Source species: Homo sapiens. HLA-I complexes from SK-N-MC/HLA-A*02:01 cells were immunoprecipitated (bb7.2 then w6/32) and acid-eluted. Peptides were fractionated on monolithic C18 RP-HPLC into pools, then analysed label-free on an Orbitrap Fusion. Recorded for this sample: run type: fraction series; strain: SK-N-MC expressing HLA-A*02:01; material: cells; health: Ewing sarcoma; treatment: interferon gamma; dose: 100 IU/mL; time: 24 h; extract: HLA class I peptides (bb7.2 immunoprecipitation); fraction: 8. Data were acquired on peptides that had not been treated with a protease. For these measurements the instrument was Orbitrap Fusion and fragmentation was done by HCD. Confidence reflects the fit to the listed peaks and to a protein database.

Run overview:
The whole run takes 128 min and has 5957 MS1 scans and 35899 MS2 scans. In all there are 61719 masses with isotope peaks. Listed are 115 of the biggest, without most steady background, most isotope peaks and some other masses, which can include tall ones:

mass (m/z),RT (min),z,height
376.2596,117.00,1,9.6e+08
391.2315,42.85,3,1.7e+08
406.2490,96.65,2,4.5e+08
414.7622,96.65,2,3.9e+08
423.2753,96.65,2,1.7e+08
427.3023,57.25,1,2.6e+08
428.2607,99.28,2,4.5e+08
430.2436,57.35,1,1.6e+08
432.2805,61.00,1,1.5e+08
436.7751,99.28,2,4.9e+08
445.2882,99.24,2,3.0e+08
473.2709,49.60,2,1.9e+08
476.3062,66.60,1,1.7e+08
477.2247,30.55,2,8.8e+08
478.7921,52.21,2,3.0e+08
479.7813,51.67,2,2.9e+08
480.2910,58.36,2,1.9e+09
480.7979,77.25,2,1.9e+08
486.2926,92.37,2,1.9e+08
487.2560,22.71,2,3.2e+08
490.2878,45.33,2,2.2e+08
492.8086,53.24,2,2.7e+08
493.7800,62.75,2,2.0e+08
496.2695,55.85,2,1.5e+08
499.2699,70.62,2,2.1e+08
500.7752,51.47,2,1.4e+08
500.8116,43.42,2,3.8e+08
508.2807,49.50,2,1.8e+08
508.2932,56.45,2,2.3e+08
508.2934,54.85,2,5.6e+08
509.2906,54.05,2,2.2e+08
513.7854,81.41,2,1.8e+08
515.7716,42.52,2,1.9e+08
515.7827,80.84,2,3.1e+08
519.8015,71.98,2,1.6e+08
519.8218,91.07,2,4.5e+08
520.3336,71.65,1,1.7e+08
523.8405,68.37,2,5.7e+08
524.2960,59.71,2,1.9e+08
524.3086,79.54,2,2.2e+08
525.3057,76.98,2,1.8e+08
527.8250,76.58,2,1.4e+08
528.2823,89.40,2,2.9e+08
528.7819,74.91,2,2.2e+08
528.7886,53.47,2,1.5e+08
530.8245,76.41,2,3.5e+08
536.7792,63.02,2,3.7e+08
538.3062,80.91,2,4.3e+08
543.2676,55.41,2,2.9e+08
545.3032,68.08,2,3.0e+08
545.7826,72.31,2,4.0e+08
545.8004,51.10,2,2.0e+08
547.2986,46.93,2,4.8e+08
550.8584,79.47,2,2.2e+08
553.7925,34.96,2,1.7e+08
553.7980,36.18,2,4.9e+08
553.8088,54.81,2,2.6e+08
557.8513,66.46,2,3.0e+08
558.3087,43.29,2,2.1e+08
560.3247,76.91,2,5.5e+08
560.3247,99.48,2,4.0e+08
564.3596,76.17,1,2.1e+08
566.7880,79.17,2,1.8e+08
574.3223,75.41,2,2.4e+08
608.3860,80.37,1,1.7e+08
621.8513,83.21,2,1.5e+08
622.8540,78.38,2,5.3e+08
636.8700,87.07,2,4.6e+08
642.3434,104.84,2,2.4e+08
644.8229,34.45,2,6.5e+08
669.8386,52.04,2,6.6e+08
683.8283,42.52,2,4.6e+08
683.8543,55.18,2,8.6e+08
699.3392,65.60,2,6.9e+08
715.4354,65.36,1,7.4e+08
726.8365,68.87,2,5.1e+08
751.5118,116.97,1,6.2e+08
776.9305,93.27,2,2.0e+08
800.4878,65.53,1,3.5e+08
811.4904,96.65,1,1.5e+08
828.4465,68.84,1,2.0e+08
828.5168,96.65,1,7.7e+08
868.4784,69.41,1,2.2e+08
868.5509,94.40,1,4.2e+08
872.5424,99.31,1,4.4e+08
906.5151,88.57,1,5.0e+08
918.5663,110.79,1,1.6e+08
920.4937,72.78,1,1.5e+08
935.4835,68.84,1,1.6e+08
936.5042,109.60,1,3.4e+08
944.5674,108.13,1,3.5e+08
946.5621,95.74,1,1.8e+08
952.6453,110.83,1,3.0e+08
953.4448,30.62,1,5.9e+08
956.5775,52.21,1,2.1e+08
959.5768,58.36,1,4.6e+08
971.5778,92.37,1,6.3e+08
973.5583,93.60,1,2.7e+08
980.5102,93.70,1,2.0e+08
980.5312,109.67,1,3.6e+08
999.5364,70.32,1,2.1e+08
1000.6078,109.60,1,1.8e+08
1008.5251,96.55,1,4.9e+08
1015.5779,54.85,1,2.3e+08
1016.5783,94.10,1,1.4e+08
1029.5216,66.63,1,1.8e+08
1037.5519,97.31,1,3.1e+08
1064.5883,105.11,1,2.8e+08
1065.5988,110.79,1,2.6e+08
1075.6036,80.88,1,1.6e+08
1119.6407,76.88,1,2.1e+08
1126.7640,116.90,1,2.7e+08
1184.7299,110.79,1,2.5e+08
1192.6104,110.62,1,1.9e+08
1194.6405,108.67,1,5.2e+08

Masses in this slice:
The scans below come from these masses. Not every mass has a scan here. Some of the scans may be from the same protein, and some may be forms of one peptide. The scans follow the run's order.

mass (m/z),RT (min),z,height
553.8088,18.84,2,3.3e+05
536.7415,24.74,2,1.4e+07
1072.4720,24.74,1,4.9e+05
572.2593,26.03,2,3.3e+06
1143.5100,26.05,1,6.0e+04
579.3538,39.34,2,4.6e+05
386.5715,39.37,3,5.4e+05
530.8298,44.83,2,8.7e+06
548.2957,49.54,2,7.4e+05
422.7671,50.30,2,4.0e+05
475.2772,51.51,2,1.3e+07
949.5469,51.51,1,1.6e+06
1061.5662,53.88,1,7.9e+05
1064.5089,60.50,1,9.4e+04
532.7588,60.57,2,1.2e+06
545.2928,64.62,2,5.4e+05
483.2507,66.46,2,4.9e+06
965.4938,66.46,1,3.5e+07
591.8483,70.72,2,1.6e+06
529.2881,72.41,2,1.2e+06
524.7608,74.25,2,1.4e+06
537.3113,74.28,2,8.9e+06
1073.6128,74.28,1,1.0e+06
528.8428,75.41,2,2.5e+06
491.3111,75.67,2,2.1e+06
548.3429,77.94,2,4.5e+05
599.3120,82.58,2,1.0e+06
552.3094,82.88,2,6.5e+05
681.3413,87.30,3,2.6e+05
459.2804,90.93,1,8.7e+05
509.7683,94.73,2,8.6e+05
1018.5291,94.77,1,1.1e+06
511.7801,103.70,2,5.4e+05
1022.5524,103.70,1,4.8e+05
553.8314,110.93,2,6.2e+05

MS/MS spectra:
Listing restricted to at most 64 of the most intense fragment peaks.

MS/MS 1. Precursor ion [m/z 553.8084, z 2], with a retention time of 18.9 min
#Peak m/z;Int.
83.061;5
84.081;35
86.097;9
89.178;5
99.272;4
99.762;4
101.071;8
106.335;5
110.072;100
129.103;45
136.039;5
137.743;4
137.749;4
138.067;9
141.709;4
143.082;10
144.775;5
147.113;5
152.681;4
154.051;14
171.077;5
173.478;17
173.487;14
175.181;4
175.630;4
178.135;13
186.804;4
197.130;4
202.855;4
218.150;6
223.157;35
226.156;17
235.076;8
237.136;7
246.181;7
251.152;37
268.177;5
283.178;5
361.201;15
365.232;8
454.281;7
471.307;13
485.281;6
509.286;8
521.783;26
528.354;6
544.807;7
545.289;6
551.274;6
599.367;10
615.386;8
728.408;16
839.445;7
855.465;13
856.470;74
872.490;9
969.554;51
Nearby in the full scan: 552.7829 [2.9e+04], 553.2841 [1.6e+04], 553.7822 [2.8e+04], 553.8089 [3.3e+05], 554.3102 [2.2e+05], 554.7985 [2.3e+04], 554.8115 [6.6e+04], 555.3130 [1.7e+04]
Fragment assignments: imm K-NH3 at 84.081 | imm L/I at 86.097 | imm Q at 101.071 | imm H at 110.072 | y2 at 218.150 | a2 at 223.157 | b2 at 251.152 | b3-H2O at 361.201 | y4-NH3 at 454.281 | y4 at 471.307 | y8 2+ at 485.281 | b8 2+ at 509.286 | parent-H2O 2+ at 544.807 | y5 at 599.367 | y6 at 728.408 | y7-NH3 at 839.445 | y7 at 856.470 | y8 at 969.554
Peptide matches:
* HLQEQPRKA | very high

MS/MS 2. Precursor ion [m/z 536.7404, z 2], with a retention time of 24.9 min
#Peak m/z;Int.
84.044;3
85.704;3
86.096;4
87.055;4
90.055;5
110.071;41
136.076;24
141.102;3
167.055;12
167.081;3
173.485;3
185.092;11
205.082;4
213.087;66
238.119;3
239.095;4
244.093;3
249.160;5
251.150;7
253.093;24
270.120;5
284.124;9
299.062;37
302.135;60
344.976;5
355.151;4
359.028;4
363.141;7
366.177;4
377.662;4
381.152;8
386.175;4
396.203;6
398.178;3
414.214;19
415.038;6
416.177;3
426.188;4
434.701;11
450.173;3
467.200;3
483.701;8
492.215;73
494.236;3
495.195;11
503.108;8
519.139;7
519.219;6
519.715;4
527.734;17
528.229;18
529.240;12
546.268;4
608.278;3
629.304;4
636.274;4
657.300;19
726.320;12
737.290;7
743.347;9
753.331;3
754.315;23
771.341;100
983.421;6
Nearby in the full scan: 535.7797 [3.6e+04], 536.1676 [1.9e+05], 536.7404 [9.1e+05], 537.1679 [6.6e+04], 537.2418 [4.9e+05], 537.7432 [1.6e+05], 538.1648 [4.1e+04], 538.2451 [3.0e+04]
Fragment assignments: imm Q-NH3 at 84.044 | imm L/I at 86.096 | imm N at 87.055 | y1 at 90.055 | imm H at 110.071 | imm Y at 136.076 | internal-PD-CO at 185.092 | y2 at 205.082 | internal-PD at 213.087 | internal-DQ at 244.093 | a2 at 249.160 | internal-LH at 251.150 | internal-HD at 253.093 | y3-H2O at 284.124 | y3 at 302.135 | internal-LHD at 366.177 | b6-NH3 2+ at 377.662 | internal-HDQ at 381.152 | b6 2+ at 386.175 | b3-H2O at 396.203 | b3 at 414.214 | y4 at 416.177 | b7-NH3 2+ at 426.188 | b7 2+ at 434.701 | b8-NH3 2+ at 483.701 | b8 2+ at 492.215 | internal-LHDQ at 494.236 | internal-HDQN at 495.195 | parent-H2O 2+ at 527.734 | parent-NH3 2+ at 528.229 | b4 at 529.240 | a5 at 629.304 | b5 at 657.300 | a6 at 743.347 | b6-H2O at 753.331 | b6-NH3 at 754.315 | b6 at 771.341 | b8 at 983.421
Peptide matches:
* YLHDQNPDA | very high

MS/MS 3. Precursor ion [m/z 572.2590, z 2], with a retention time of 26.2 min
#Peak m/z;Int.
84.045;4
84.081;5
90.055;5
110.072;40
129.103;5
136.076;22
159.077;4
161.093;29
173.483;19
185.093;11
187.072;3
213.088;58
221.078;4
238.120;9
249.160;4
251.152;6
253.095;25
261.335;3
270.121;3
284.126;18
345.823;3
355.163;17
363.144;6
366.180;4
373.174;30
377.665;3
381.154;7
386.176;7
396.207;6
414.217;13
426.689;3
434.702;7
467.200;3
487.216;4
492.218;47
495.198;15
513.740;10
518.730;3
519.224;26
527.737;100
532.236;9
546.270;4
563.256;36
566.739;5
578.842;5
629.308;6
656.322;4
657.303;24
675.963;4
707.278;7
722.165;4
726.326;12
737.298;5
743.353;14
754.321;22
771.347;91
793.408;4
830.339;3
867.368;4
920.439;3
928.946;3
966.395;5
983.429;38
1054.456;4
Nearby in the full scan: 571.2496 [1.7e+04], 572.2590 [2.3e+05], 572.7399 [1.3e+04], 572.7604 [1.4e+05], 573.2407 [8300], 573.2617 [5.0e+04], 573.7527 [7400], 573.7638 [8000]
Relative to scan 2, this peptide measures about 71.04 Da heavier. Recurring here: scan 2's b3, b5, b6, b6 2+, b7 2+, b8, b8 2+ and y1. Shifted by that mass: scan 2's y3 to 373.174 (y4 here), y4 to 487.216 (y5 here).
Fragment assignments: imm Q-NH3 at 84.045 | y1 at 90.055 | imm H at 110.072 | imm Y at 136.076 | internal-DA-CO at 159.077 | y2 at 161.093 | internal-PD-CO at 185.093 | internal-DA at 187.072 | internal-PD at 213.088 | a2 at 249.160 | internal-LH at 251.152 | internal-HD at 253.095 | internal-PDA at 284.126 | y4-H2O at 355.163 | internal-LHD at 366.180 | y4 at 373.174 | b6-NH3 2+ at 377.665 | internal-HDQ at 381.154 | b6 2+ at 386.176 | b3-H2O at 396.207 | b3 at 414.217 | b7 2+ at 434.702 | y5 at 487.216 | b8 2+ at 492.218 | internal-HDQN at 495.198 | b9-H2O 2+ at 518.730 | b9-NH3 2+ at 519.224 | b9 2+ at 527.737 | parent-H2O 2+ at 563.256 | a5 at 629.308 | b5 at 657.303 | a6 at 743.353 | b6-NH3 at 754.321 | b6 at 771.347 | y8 at 867.368 | b8-NH3 at 966.395 | b8 at 983.429 | b9 at 1054.456
Peptide matches:
* YLHDQNPDAA | very high

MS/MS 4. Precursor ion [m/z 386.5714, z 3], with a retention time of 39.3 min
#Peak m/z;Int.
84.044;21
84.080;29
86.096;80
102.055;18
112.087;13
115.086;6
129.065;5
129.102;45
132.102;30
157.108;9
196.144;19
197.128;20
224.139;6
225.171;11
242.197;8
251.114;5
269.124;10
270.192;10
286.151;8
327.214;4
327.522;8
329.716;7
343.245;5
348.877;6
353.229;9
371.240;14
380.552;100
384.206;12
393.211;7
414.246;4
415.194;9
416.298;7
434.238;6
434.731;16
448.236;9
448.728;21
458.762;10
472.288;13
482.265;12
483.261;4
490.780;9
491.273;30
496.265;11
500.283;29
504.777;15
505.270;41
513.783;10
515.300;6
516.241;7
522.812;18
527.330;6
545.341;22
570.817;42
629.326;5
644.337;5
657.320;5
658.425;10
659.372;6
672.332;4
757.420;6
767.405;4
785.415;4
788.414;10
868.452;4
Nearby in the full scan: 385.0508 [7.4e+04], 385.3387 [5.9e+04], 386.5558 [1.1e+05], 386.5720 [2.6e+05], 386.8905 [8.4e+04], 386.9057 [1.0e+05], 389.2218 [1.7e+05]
Fragment assignments: imm E-H2O at 84.044 | imm K-NH3 at 84.080 | imm L/I at 86.096 | imm E at 102.055 | imm R-NH3 at 112.087 | y1 at 132.102 | a2 at 242.197 | b2 at 270.192 | y5 2+ at 329.716 | a3 at 343.245 | b3-H2O at 353.229 | b3 at 371.240 | internal-ERK at 414.246 | y3 at 416.298 | a4 at 472.288 | b4-NH3 at 483.261 | b4 at 500.283 | y4-H2O at 527.330 | y4 at 545.341 | y5 at 658.425
Peptide matches:
* RLTELERKL | very high

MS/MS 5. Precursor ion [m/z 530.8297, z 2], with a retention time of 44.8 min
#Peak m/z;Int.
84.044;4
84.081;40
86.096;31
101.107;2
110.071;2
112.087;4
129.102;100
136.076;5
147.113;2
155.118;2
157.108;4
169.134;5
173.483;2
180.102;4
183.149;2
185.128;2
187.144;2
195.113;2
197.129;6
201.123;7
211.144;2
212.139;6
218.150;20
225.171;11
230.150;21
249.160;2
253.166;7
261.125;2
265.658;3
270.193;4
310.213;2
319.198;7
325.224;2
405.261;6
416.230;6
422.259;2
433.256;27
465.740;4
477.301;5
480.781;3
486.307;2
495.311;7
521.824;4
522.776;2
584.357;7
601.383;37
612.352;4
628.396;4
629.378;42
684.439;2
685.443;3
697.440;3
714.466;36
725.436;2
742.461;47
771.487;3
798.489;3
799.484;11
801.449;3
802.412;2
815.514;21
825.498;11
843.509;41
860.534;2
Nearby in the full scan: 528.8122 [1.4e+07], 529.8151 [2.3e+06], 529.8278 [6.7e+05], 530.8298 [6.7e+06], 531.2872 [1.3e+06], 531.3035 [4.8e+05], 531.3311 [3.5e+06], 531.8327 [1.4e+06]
Fragment assignments: imm K-NH3 at 84.081 | imm L/I at 86.096 | imm K at 101.107 | imm R-NH3 at 112.087 | imm Y at 136.076 | internal-PV-CO at 169.134 | internal-PV at 197.129 | y2-NH3 at 201.123 | internal-TK-H2O at 212.139 | y2 at 218.150 | internal-TK at 230.150 | b2-NH3 at 253.166 | internal-YP at 261.125 | b4 2+ at 265.658 | b2 at 270.193 | internal-PVL at 310.213 | y3 at 319.198 | a3 at 405.261 | b3-NH3 at 416.230 | b7 2+ at 422.259 | b3 at 433.256 | b8-H2O 2+ at 477.301 | b8 2+ at 486.307 | parent-H2O 2+ at 521.824 | a5 at 601.383 | b5-NH3 at 612.352 | b5 at 629.378 | a6 at 714.466 | b6-NH3 at 725.436 | b6 at 742.461 | a7 at 815.514 | b7-H2O at 825.498 | b7 at 843.509
Peptide matches:
* RLYPVLTKA | very high

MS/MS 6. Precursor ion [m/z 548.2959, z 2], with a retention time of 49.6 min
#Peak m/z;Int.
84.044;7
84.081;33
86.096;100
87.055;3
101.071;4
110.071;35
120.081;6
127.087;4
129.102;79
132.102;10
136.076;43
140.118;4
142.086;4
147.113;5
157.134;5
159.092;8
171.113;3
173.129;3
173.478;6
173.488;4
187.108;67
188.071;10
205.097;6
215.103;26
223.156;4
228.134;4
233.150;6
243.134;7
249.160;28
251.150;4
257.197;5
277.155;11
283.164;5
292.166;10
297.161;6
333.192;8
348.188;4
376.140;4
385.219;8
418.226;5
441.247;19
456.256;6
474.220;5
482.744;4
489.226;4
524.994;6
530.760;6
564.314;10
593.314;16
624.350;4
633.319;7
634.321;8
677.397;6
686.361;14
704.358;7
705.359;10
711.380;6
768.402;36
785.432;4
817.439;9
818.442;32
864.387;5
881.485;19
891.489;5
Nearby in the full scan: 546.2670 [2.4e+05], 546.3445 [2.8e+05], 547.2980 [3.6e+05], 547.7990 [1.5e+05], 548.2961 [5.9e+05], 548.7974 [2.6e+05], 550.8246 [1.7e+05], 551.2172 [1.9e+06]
Fragment assignments: imm K-NH3 at 84.081 | imm L/I at 86.096 | imm Y at 136.076 | imm W at 159.092 | internal-IG at 171.113 | a2 at 187.108 | y1 at 205.097 | b2 at 215.103 | internal-KK at 257.197 | internal-YK at 292.166 | y2 at 333.192 | y7 2+ at 441.247 | y4 at 624.350 | y5 at 711.380 | y6 at 768.402 | y7 at 881.485 | b8 at 891.489
Peptide matches:
* DVIGSYKKW | high

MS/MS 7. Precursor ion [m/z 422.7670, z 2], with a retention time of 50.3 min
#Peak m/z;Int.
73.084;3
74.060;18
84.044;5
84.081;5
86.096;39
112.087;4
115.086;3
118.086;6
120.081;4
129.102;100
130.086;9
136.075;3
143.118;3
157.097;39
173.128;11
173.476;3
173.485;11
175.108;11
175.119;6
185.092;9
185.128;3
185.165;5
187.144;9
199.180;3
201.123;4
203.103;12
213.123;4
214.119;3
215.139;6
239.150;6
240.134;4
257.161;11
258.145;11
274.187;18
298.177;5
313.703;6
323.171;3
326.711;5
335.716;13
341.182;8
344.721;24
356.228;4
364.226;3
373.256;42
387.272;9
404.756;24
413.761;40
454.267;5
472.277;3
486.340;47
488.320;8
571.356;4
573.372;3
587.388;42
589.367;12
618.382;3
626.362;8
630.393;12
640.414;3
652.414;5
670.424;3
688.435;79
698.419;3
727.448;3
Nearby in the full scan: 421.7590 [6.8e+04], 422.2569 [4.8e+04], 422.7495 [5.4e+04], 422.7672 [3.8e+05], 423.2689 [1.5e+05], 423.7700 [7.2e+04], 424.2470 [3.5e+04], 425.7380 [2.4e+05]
Fragment assignments: imm T at 74.060 | imm L/I at 86.096 | imm R-NH3 at 112.087 | y1 at 118.086 | a2 at 129.102 | b2 at 157.097 | internal-VT-CO at 173.128 | internal-TT-CO at 175.108 | internal-TT-H2O at 185.092 | internal-TI-CO at 187.144 | internal-VT at 201.123 | internal-TT at 203.103 | internal-TI at 215.139 | b3-H2O at 240.134 | y2-NH3 at 257.161 | b3 at 258.145 | y2 at 274.187 | y6-H2O 2+ at 335.716 | b4-H2O at 341.182 | y6 2+ at 344.721 | y3-NH3 at 356.228 | b7 2+ at 364.226 | y3 at 373.256 | parent-H2O 2+ at 413.761 | b5-H2O at 454.267 | b5 at 472.277 | y4 at 486.340 | y5 at 587.388 | y6-H2O at 670.424 | y6 at 688.435 | b7 at 727.448
Peptide matches:
* GVTTIVRV | moderate
* GVTTLVRV | very low
These differ only by I and L, which have the same mass.

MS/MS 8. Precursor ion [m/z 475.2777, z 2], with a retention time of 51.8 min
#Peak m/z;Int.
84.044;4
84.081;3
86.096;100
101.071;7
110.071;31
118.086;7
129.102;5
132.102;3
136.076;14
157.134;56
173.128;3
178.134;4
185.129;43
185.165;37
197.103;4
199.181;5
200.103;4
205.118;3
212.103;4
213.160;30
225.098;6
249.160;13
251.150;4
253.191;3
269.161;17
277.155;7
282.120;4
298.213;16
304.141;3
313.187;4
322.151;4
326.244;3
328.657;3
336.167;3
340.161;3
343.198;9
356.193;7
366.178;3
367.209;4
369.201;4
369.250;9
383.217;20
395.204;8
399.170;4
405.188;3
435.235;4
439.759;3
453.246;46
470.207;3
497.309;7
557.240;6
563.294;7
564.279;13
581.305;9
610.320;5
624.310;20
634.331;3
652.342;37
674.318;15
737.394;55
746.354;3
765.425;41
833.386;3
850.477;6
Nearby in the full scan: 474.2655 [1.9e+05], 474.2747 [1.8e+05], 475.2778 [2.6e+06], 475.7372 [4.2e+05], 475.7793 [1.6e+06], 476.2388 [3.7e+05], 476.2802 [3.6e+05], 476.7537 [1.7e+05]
Fragment assignments: imm Q-NH3 at 84.044 | imm L/I at 86.096 | imm Q at 101.071 | imm H at 110.071 | y1 at 132.102 | a2 at 157.134 | b2 at 185.129 | internal-SH-CO at 197.103 | internal-AQ at 200.103 | internal-SH at 225.098 | y2-H2O at 251.150 | y2 at 269.161 | b3 at 298.213 | internal-PSH-H2O at 304.141 | internal-LAQ at 313.187 | internal-PSH at 322.151 | y3 at 356.193 | b4 at 369.250 | y7 2+ at 383.217 | y4-H2O at 435.235 | y8 2+ at 439.759 | y4 at 453.246 | b5 at 497.309 | y5-H2O at 563.294 | y5-NH3 at 564.279 | y5 at 581.305 | y6-H2O at 634.331 | y6 at 652.342 | y7 at 765.425
Peptide matches:
* ALLAQPSHL | very high
Further peaks fit a co-eluting peptide: VLIGSHPNL (2+), giving b2 at 213.160 | b3 at 326.244 | y3 at 343.198 | y6 at 624.310 | y7 at 737.394 | y8 at 850.477

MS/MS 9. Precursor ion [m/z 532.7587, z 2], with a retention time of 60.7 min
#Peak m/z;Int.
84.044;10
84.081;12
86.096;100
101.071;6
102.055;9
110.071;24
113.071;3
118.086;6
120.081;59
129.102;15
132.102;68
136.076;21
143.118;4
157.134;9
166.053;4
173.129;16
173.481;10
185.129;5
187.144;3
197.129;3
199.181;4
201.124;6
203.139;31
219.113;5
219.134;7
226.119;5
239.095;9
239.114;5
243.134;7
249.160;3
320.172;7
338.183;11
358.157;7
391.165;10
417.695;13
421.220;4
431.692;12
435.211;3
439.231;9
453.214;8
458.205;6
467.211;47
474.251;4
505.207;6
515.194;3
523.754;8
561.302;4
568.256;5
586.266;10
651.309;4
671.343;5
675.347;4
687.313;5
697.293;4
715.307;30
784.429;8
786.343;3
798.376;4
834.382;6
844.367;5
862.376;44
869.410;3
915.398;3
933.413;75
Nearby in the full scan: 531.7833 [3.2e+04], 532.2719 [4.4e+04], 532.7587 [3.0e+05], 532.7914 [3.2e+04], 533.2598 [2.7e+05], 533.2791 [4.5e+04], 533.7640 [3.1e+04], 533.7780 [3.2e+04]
Fragment assignments: imm E-H2O at 84.044 | imm L/I at 86.096 | imm E at 102.055 | imm H at 110.071 | imm F at 120.081 | y1 at 132.102 | a2 at 173.129 | y2-H2O at 185.129 | b2 at 201.124 | y2 at 203.139 | internal-FA at 219.113 | internal-HT at 239.114 | b3-H2O at 320.172 | b3 at 338.183 | b6 2+ at 358.157 | b4-H2O at 421.220 | b7 2+ at 431.692 | b4 at 439.231 | b8-H2O 2+ at 458.205 | b8 2+ at 467.211 | internal-HTM(+15.99)E at 515.194 | parent-H2O 2+ at 523.754 | b5-H2O at 568.256 | b5 at 586.266 | b6-CH4SO at 651.309 | a6 at 687.313 | b6-H2O at 697.293 | b6 at 715.307 | b7-CH4SO at 798.376 | a7 at 834.382 | b7-H2O at 844.367 | b7 at 862.376 | b8-CH4SO at 869.410 | b8-H2O at 915.398 | b8 at 933.413
Peptide matches:
* SLHTM(+15.99)EFAL | very high

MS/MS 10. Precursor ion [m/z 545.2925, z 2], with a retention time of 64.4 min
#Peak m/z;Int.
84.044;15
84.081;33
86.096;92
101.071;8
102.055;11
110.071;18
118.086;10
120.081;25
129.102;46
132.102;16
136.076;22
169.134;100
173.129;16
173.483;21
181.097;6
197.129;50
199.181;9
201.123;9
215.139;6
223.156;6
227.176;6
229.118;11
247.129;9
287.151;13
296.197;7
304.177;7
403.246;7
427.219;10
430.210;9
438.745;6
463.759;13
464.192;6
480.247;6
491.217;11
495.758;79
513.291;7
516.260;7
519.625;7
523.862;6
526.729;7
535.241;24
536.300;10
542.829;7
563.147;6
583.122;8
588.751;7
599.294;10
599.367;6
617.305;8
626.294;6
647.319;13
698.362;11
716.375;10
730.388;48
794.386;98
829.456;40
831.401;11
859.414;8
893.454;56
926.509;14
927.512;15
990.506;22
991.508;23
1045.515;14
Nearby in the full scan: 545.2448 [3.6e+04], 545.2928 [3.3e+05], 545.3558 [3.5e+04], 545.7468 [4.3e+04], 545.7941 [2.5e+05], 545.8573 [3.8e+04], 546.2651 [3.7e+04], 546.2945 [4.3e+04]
Fragment assignments: imm L/I at 86.096 | imm F at 120.081 | y1 at 132.102 | a2 at 169.134 | b2 at 197.129 | y2-H2O at 229.118 | y2 at 247.129 | b3 at 296.197 | internal-FR at 304.177 | internal-VFR at 403.246 | y4-CH4SO at 427.219 | y8-CH4SO 2+ at 463.759 | y4 at 491.217 | y8 2+ at 495.758 | parent-CH4SO 2+ at 513.291 | b5 at 599.367 | y5 at 647.319 | y6-CH4SO at 730.388 | y6 at 794.386 | y7-CH4SO at 829.456 | y7 at 893.454 | y8-CH4SO at 926.509 | y8-CH4SO isotope at 927.512 | y8 at 990.506 | y8 isotope at 991.508
Peptide matches:
* VPVFRPM(+15.99)DL | very high

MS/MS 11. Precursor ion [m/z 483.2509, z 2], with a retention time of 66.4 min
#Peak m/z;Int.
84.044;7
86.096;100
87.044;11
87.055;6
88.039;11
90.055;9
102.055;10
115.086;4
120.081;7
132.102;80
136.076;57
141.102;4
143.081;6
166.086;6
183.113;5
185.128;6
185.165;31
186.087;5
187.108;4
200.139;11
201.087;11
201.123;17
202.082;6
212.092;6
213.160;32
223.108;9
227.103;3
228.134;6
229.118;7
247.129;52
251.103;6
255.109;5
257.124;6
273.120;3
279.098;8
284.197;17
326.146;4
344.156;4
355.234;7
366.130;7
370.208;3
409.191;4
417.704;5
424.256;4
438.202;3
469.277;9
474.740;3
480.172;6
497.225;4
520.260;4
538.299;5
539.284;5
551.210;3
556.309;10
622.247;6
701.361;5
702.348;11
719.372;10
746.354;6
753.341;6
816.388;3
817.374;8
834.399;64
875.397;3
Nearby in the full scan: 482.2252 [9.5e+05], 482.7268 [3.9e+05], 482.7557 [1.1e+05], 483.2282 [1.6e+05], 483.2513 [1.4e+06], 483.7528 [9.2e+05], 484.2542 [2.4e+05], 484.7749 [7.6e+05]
Fragment assignments: imm L/I at 86.096 | imm N at 87.055 | imm D at 88.039 | internal-AA-CO at 115.086 | y1 at 132.102 | imm Y at 136.076 | internal-AA at 143.081 | internal-LA at 185.128 | a2 at 185.165 | internal-AN at 186.087 | internal-NS at 202.082 | b2 at 213.160 | internal-SY-CO at 223.108 | y2-H2O at 229.118 | y2 at 247.129 | internal-SY at 251.103 | internal-ANS-H2O at 255.109 | internal-AAN at 257.124 | internal-ANS at 273.120 | internal-YD at 279.098 | b3 at 284.197 | internal-AANS at 344.156 | b4 at 355.234 | internal-SYD at 366.130 | internal-LAAN at 370.208 | b5 at 469.277 | parent-NH3 2+ at 474.740 | internal-NSYD at 480.172 | y4 at 497.225 | b6-H2O at 538.299 | b6-NH3 at 539.284 | b6 at 556.309 | b7-H2O at 701.361 | b7-NH3 at 702.348 | b7 at 719.372 | y7 at 753.341 | b8-H2O at 816.388 | b8-NH3 at 817.374 | b8 at 834.399
Peptide matches:
* VLAANSYDL | very high

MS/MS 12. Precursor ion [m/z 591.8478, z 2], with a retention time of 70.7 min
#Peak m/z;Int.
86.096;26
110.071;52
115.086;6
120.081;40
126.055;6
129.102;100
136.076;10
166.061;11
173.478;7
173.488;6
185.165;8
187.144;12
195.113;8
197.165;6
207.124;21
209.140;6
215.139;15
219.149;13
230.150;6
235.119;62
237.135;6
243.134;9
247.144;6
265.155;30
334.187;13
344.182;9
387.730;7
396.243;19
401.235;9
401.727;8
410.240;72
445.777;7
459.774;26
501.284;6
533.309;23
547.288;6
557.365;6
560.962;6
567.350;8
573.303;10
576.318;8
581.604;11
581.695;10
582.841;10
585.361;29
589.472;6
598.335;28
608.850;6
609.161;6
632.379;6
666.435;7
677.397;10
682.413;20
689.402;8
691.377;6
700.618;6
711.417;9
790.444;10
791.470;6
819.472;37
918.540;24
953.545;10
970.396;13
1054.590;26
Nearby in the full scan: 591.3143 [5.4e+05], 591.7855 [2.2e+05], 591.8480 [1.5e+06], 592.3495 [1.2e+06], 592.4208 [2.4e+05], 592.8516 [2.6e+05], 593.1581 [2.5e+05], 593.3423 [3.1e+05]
Fragment assignments: imm L/I at 86.096 | imm H at 110.071 | imm F at 120.081 | internal-TL-CO at 187.144 | internal-PH-CO at 207.124 | internal-HV-CO at 209.140 | internal-TL at 215.139 | b2 at 230.150 | internal-PH at 235.119 | internal-HV at 237.135 | internal-LE at 243.134 | y2-H2O at 247.144 | y2 at 265.155 | internal-PHV at 334.187 | internal-TLE at 344.182 | b7-H2O 2+ at 401.235 | b7-NH3 2+ at 401.727 | b7 2+ at 410.240 | b8 2+ at 459.774 | y4 at 501.284 | b9 2+ at 533.309 | a5 at 557.365 | b5-H2O at 567.350 | parent-H2O 2+ at 582.841 | b5 at 585.361 | y5 at 598.335 | b6 at 682.413 | y6 at 711.417 | b7 at 819.472 | b8 at 918.540 | y8 at 953.545 | y9 at 1054.590
Peptide matches:
* KTLELPHVFV | very high

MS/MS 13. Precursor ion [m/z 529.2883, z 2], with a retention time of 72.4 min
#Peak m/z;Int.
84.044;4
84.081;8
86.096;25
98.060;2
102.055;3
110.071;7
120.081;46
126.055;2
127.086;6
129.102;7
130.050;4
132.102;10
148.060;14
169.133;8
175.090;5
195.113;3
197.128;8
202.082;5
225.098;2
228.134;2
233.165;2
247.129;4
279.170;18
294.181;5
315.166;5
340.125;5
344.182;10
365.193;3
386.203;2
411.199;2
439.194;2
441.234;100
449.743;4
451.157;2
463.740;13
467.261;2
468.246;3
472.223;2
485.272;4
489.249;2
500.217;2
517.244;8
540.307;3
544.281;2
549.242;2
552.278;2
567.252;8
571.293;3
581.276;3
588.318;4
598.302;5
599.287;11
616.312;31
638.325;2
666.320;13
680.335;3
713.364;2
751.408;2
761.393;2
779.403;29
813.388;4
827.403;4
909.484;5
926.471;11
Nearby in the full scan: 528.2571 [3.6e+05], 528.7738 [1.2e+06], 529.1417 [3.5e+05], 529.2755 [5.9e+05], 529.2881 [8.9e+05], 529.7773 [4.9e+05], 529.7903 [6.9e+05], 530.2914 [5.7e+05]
Fragment assignments: imm Q-NH3 at 84.044 | imm L/I at 86.096 | imm H at 110.071 | imm F at 120.081 | y1 at 132.102 | b2 at 228.134 | y2 at 279.170 | internal-HSD at 340.125 | b3 at 365.193 | internal-HSDV at 439.194 | b8 2+ at 463.740 | b5-H2O at 549.242 | b5 at 567.252 | a6 at 638.325 | b6 at 666.320 | a7 at 751.408 | b7-H2O at 761.393 | b7 at 779.403 | b8 at 926.471
Peptide matches:
* VQHSDVLFL | very high

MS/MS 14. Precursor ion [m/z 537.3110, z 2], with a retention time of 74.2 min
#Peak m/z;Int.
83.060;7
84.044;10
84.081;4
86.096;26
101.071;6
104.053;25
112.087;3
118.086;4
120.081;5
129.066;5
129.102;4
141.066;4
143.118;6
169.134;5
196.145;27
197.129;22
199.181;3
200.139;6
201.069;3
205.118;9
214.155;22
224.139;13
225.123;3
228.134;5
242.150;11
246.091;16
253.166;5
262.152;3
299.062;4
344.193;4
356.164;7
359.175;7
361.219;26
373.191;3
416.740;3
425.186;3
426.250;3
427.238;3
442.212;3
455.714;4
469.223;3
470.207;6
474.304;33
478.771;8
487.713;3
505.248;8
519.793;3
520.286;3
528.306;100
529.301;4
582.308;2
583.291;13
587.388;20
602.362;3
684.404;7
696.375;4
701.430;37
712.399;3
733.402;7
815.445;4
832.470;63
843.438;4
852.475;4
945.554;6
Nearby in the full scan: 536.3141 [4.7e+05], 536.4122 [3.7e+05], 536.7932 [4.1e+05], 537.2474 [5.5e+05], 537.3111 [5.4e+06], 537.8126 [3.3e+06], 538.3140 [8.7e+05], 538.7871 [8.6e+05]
Fragment assignments: imm Q-NH3 at 84.044 | imm L/I at 86.096 | a1 at 101.071 | imm M at 104.053 | imm R-NH3 at 112.087 | y1 at 118.086 | internal-NL-CO at 200.139 | y2 at 205.118 | a2 at 214.155 | b2-H2O at 224.139 | b2-NH3 at 225.123 | internal-NL at 228.134 | b2 at 242.150 | internal-MN at 246.091 | y3-NH3 at 344.193 | b3-NH3 at 356.164 | internal-LMN at 359.175 | y3 at 361.219 | b3 at 373.191 | y7 2+ at 416.740 | b7-H2O 2+ at 426.250 | b4-H2O at 469.223 | b4-NH3 at 470.207 | y4 at 474.304 | b8 2+ at 478.771 | parent-H2O 2+ at 528.306 | b5-H2O at 582.308 | b5-NH3 at 583.291 | y5 at 587.388 | y6-NH3 at 684.404 | b6-NH3 at 696.375 | y6 at 701.430 | y7-NH3 at 815.445 | y7 at 832.470 | b7-NH3 at 852.475 | y8 at 945.554
Peptide matches:
* QLMNLIRSV | very high

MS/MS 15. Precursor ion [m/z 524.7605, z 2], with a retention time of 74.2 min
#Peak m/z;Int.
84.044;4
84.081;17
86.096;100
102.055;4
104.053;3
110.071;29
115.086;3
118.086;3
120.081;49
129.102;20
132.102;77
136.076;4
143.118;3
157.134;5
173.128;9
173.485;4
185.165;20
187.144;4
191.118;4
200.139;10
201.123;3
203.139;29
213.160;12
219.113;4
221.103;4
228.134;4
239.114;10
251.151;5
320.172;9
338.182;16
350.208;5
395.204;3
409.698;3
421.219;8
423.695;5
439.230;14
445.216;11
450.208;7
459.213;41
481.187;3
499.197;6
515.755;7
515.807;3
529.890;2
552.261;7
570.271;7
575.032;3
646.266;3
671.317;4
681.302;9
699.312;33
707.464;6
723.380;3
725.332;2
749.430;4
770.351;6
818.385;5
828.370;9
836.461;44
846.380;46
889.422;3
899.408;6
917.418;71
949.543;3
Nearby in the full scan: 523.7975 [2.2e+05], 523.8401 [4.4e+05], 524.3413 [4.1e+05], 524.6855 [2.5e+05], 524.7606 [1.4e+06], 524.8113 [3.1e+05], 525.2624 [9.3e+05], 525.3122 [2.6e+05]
Compared with scan 9, the neutral mass is about 16.00 Da lighter. The peaks in common include that scan's b2, b3, b4, y1 and y2. Moved by the same mass, divided by the ion's charge: that scan's b5 to 570.271, b6 to 699.312, b7 to 846.380, b7 2+ to 423.695, b8 to 917.418.
Fragment assignments: imm E-H2O at 84.044 | imm L/I at 86.096 | imm E at 102.055 | imm M at 104.053 | imm H at 110.071 | imm F at 120.081 | y1 at 132.102 | a2 at 173.128 | internal-FA-CO at 191.118 | b2 at 201.123 | y2 at 203.139 | internal-FA at 219.113 | internal-HT-H2O at 221.103 | internal-HT at 239.114 | internal-LH at 251.151 | b3-H2O at 320.172 | b3 at 338.182 | y3 at 350.208 | b4-H2O at 421.219 | b7 2+ at 423.695 | b4 at 439.230 | b8-H2O 2+ at 450.208 | b8 2+ at 459.213 | internal-HTME at 499.197 | parent-H2O 2+ at 515.755 | b5-H2O at 552.261 | b5 at 570.271 | a6 at 671.317 | b6-H2O at 681.302 | b6 at 699.312 | a7 at 818.385 | b7-H2O at 828.370 | b7 at 846.380 | a8 at 889.422 | b8-H2O at 899.408 | b8 at 917.418
Peptide matches:
* SLHTMEFAL | very high

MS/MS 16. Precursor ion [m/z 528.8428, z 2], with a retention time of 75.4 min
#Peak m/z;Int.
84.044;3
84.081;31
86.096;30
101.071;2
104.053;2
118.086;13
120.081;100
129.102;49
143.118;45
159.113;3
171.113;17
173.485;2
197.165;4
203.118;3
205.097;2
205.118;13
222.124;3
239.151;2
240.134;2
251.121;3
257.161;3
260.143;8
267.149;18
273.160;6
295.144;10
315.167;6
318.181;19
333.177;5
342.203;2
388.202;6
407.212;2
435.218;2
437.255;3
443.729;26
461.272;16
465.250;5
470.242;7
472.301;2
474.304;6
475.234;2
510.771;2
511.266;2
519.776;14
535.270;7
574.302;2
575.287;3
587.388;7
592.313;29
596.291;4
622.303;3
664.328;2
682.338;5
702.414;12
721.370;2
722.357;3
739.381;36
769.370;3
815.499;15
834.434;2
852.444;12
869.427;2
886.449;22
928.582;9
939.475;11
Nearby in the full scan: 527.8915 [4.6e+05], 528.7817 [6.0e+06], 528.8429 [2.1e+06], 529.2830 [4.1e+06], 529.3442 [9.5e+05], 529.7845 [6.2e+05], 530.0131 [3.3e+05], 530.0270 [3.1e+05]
Fragment assignments: imm K-NH3 at 84.081 | imm L/I at 86.096 | y1 at 118.086 | y2 at 205.118 | y5 at 587.388 | y6 at 702.414 | y7 at 815.499 | y8 at 928.582
Peptide matches:
* KLLDRLLSV | high

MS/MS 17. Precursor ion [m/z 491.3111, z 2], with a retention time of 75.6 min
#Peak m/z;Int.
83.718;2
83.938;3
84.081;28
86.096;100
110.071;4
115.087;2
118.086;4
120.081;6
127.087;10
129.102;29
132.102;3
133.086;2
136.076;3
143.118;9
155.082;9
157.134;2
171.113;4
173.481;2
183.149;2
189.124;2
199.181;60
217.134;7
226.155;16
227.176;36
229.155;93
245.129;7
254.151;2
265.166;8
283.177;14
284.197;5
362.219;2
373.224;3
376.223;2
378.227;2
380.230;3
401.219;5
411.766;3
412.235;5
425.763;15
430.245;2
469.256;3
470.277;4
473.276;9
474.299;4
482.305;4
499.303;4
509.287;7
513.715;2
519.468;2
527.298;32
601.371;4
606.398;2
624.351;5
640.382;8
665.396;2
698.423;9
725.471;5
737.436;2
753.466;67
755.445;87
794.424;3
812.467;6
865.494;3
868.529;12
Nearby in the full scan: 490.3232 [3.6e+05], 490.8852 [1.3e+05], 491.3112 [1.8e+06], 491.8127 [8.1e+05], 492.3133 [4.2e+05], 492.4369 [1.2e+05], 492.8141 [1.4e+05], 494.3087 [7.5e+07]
Fragment assignments: imm K-NH3 at 84.081 | imm L/I at 86.096 | imm F at 120.081 | internal-GP-CO at 127.087 | y1 at 132.102 | internal-LG-CO at 143.118 | internal-GP at 155.082 | internal-LG at 171.113 | a2 at 199.181 | internal-PF-CO at 217.134 | internal-PK at 226.155 | b2 at 227.176 | y2 at 229.155 | internal-PF at 245.129 | internal-GPK at 283.177 | b3 at 284.197 | internal-KPF at 373.224 | y3 at 376.223 | y7 2+ at 378.227 | internal-GPKP at 380.230 | b8 2+ at 425.763 | internal-PKPF at 470.277 | y4 at 473.276 | parent-H2O 2+ at 482.305 | y5 at 601.371 | b6 at 606.398 | y6 at 698.423 | a7 at 725.471 | b7 at 753.466 | y7 at 755.445 | y8 at 868.529
Peptide matches:
* LLGPKPFPL | very high

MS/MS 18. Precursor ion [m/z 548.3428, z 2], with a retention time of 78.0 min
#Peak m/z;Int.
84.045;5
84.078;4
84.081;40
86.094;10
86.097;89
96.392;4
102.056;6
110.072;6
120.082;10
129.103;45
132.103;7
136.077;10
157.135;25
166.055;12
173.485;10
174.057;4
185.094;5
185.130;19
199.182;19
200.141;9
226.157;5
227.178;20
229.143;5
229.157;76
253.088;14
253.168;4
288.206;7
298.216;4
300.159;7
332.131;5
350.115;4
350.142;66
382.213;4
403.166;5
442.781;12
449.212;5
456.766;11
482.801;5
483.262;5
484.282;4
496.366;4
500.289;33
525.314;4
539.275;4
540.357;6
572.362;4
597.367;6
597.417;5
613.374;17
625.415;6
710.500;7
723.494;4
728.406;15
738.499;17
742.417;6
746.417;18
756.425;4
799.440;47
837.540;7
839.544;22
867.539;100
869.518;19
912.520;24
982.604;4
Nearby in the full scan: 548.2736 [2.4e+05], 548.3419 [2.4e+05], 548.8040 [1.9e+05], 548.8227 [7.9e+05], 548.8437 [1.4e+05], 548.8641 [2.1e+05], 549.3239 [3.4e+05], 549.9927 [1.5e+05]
Fragment assignments: imm E-H2O at 84.045 | imm L/I at 86.097 | imm E at 102.056 | y1 at 132.103 | a2 at 199.182 | b2 at 227.178 | y2 at 229.157 | b8 2+ at 482.801 | b4 at 496.366 | a5 at 597.417 | b5 at 625.415 | a6 at 710.500 | b6 at 738.499 | a7 at 839.544 | b7 at 867.539 | y7 at 869.518 | y8 at 982.604
Peptide matches:
* ILIRELEPL | very high

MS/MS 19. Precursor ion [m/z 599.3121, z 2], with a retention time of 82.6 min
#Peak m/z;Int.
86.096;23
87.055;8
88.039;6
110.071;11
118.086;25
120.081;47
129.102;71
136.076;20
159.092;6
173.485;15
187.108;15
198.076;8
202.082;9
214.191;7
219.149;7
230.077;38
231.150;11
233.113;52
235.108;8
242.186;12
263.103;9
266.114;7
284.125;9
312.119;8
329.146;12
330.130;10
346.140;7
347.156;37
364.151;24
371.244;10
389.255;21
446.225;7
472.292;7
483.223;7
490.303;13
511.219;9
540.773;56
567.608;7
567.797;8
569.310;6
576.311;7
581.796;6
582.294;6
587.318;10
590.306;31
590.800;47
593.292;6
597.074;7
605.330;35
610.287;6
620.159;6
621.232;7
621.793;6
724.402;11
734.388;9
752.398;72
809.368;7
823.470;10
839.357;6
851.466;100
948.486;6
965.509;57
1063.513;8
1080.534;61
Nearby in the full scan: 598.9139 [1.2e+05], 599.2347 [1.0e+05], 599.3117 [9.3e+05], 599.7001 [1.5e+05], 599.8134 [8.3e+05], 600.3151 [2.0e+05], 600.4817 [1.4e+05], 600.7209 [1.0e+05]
Fragment assignments: imm L/I at 86.096 | imm N at 87.055 | imm D at 88.039 | y1 at 118.086 | imm F at 120.081 | internal-ND-CO at 202.082 | a2 at 214.191 | internal-ND at 230.077 | y2 at 233.113 | internal-DF-CO at 235.108 | b2 at 242.186 | internal-DF at 263.103 | y3-H2O at 329.146 | y3-NH3 at 330.130 | internal-FTD-H2O at 346.140 | y3 at 347.156 | internal-FTD at 364.151 | b3-H2O at 371.244 | b3 at 389.255 | y4 at 446.225 | b4-H2O at 472.292 | b4 at 490.303 | internal-FTDF at 511.219 | b9 2+ at 540.773 | b5-H2O at 587.318 | parent-H2O 2+ at 590.306 | parent-NH3 2+ at 590.800 | y5 at 593.292 | b5 at 605.330 | a6 at 724.402 | b6-H2O at 734.388 | b6 at 752.398 | y7 at 809.368 | a7 at 823.470 | b7 at 851.466 | b8-NH3 at 948.486 | b8 at 965.509 | b9-NH3 at 1063.513 | b9 at 1080.534
Peptide matches:
* KLFTDFVNDV | very high

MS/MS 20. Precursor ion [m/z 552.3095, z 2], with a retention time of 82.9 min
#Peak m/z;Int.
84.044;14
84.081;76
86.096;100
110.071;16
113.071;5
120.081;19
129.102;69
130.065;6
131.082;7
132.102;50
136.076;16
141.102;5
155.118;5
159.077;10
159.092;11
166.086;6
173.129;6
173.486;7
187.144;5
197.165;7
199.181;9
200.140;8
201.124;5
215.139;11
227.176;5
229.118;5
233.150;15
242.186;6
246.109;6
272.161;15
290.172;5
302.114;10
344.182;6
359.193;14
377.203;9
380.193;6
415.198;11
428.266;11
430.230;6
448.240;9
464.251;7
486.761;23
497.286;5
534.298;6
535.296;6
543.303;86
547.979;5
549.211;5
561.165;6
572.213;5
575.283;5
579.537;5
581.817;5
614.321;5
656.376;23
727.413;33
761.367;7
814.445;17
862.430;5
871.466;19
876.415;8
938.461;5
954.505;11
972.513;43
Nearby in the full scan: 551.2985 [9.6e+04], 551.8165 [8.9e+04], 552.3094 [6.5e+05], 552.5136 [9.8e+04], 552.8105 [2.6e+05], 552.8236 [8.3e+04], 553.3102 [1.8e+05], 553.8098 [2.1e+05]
Fragment assignments: imm K-NH3 at 84.081 | imm L/I at 86.096 | internal-AS-CO at 131.082 | y1 at 132.102 | internal-AS at 159.077 | imm W at 159.092 | internal-DL-CO at 201.124 | y2-H2O at 215.139 | internal-DL at 229.118 | y2 at 233.150 | b2 at 242.186 | internal-SGT at 246.109 | y3-H2O at 272.161 | y3 at 290.172 | internal-WD at 302.114 | y4-H2O at 359.193 | y4 at 377.203 | internal-LWD at 415.198 | b3 at 428.266 | y5-H2O at 430.230 | y5 at 448.240 | b9 2+ at 486.761 | b5 at 656.376 | b6 at 727.413 | b7 at 814.445 | y8 at 862.430 | b8 at 871.466 | b9-H2O at 954.505 | b9 at 972.513
Peptide matches:
* KLWDLASGTL | very high

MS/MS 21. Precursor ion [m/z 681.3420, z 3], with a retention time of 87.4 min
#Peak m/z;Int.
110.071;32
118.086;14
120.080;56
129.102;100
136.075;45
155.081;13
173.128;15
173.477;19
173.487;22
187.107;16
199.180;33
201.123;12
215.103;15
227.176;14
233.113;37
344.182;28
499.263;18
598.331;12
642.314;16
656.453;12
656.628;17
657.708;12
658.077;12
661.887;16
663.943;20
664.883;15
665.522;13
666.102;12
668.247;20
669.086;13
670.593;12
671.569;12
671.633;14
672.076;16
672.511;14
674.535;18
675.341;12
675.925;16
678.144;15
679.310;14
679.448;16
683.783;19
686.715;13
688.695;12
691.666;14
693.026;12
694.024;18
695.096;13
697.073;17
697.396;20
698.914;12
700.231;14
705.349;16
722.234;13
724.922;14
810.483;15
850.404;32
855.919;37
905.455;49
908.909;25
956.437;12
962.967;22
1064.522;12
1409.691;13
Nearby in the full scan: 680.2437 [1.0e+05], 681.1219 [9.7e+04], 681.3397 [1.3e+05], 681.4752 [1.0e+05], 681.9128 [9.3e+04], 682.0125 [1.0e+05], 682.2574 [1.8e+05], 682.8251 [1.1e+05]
Fragment assignments: none
Peptide matches: no confident match

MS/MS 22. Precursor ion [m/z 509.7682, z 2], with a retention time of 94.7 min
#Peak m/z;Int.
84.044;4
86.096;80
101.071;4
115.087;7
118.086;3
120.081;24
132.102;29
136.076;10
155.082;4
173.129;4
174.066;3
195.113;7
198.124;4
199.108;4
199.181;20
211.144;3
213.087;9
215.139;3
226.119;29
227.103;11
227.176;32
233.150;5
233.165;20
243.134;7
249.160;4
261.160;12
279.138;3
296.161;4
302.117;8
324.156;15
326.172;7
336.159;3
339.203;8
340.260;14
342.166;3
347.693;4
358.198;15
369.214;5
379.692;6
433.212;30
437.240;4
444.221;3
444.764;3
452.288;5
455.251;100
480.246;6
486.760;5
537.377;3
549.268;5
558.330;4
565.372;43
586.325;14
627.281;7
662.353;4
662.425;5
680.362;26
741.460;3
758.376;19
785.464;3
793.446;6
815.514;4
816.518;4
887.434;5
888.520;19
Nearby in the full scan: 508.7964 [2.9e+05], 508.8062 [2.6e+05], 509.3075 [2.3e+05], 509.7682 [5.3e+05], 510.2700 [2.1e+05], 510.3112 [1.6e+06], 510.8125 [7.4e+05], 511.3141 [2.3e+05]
Fragment assignments: imm L/I at 86.096 | imm F at 120.081 | y1 at 132.102 | y2-CH4SO at 215.139 | a2 at 233.165 | b2 at 261.160 | y2 at 279.138 | internal-PGM(+15.99) at 302.117 | internal-LPD at 326.172 | y3 at 336.159 | y4-CH4SO at 369.214 | y4 at 433.212 | internal-PDLPG at 480.246 | a5 at 558.330 | b5 at 586.325 | internal-PDLPGM(+15.99) at 627.281 | y7 at 758.376 | b8 at 887.434
Peptide matches:
* FLPDLPGM(+15.99)I | very high

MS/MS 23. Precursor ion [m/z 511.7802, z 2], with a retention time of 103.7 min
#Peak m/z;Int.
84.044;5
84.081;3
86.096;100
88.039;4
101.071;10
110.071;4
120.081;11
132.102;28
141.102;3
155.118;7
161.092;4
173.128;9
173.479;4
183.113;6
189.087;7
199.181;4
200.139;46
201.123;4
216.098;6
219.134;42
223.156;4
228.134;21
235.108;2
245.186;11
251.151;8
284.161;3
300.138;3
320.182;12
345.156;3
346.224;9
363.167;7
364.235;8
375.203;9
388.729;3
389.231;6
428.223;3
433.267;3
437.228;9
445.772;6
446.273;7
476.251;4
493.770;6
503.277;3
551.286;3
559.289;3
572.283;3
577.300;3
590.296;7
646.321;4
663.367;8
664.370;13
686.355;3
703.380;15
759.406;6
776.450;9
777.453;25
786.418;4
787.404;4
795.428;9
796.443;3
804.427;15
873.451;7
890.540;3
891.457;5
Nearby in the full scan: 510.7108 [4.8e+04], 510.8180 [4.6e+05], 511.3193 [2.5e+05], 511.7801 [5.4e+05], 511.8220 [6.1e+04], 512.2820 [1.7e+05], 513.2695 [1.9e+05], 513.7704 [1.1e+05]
Fragment assignments: imm Q-NH3 at 84.044 | imm L/I at 86.096 | imm Q at 101.071 | imm F at 120.081 | y1 at 132.102 | internal-TS-CO at 161.092 | internal-TS at 189.087 | a2 at 200.139 | y2-H2O at 201.123 | internal-SQ at 216.098 | y2 at 219.134 | b2 at 228.134 | internal-FS at 235.108 | y3 at 320.182 | internal-FSQ-H2O at 345.156 | internal-FSQ at 363.167 | b3 at 375.203 | y4 at 433.267 | internal-IFSQ at 476.251 | b5-H2O at 572.283 | b5 at 590.296 | b6-NH3 at 686.355 | b6 at 703.380 | b7-H2O at 786.418 | b7-NH3 at 787.404 | y7 at 795.428 | b7 at 804.427 | b8-H2O at 873.451 | b8 at 891.457
Peptide matches:
* NIFSQITSL | high

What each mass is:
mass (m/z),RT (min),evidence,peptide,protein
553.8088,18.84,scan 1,HLQEQPRKA,MYBBP1A
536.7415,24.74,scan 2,YLHDQNPDA,COPE
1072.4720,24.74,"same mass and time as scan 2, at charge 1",YLHDQNPDA,COPE
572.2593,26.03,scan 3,YLHDQNPDAA,COPE
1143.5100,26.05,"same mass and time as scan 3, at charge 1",YLHDQNPDAA,COPE
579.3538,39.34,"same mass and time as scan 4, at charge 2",RLTELERKL,CCPG1
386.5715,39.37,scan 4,RLTELERKL,CCPG1
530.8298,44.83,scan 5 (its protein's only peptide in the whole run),RLYPVLTKA,PXMP2 (rests on one peptide)
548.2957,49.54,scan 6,DVIGSYKKW,NDN
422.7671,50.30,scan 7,GVTTIVRV (I or L uncertain),PTP4A1 (or a close relative)
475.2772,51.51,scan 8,ALLAQPSHL,MYBBP1A
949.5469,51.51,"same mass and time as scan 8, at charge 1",ALLAQPSHL,MYBBP1A
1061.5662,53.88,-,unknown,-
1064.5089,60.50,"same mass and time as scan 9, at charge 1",SLHTM(+15.99)EFAL,NDN
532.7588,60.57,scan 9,SLHTM(+15.99)EFAL,NDN
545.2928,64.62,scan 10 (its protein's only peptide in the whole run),VPVFRPM(+15.99)DL,PPP2R2A (rests on one peptide)
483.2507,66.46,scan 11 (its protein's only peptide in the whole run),VLAANSYDL,FKBP8 (rests on one peptide)
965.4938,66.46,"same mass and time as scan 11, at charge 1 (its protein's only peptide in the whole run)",VLAANSYDL,FKBP8 (rests on one peptide)
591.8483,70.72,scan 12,KTLELPHVFV,ORC5
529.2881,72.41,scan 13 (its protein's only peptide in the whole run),VQHSDVLFL,PYCR1 (rests on one peptide)
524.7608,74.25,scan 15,SLHTMEFAL,NDN
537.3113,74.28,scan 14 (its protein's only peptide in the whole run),QLMNLIRSV,IER3IP1 (rests on one peptide)
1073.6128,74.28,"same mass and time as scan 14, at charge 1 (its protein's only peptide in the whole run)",QLMNLIRSV,IER3IP1 (rests on one peptide)
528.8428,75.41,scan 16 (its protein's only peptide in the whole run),KLLDRLLSV,ANKRD55 (rests on one peptide)
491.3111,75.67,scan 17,LLGPKPFPL,ORC5
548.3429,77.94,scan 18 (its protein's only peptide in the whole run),ILIRELEPL,HSD17B7 (rests on one peptide)
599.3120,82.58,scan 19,KLFTDFVNDV,CCPG1
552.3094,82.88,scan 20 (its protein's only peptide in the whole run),KLWDLASGTL,TAF5L (rests on one peptide)
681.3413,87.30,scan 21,unknown,-
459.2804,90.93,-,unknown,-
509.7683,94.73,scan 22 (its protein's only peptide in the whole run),FLPDLPGM(+15.99)I,MED19 (rests on one peptide)
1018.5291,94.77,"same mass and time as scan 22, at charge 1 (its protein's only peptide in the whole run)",FLPDLPGM(+15.99)I,MED19 (rests on one peptide)
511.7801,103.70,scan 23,NIFSQITSL,ORC5
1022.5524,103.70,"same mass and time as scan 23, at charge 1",NIFSQITSL,ORC5
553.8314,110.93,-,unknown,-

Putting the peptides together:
- Scans 1 and 8: 2 peptides of Myb-binding protein 1A (MYBBP1A, Q9BQG0). These scans cover residues 172-180 and 657-665 of its 1328 residues.
- Scans 2 and 3: 2 peptides of Coatomer subunit epsilon (COPE, O14579). These scans cover residues 127-136 of its 308 residues.
- Scans 4 and 19: 2 peptides of Cell cycle progression protein 1 (CCPG1, Q9ULG6). These scans cover residues 430-438 and 695-704 of its 757 residues.
- Scans 6, 9 and 15: 2 peptides of Necdin (NDN, Q99608). These scans cover residues 127-135 and 159-167 of its 321 residues.
- Scans 12, 17 and 23: 3 peptides of Origin recognition complex subunit 5 (ORC5, O43913). These scans cover residues 52-61, 351-359 and 379-387 of its 435 residues.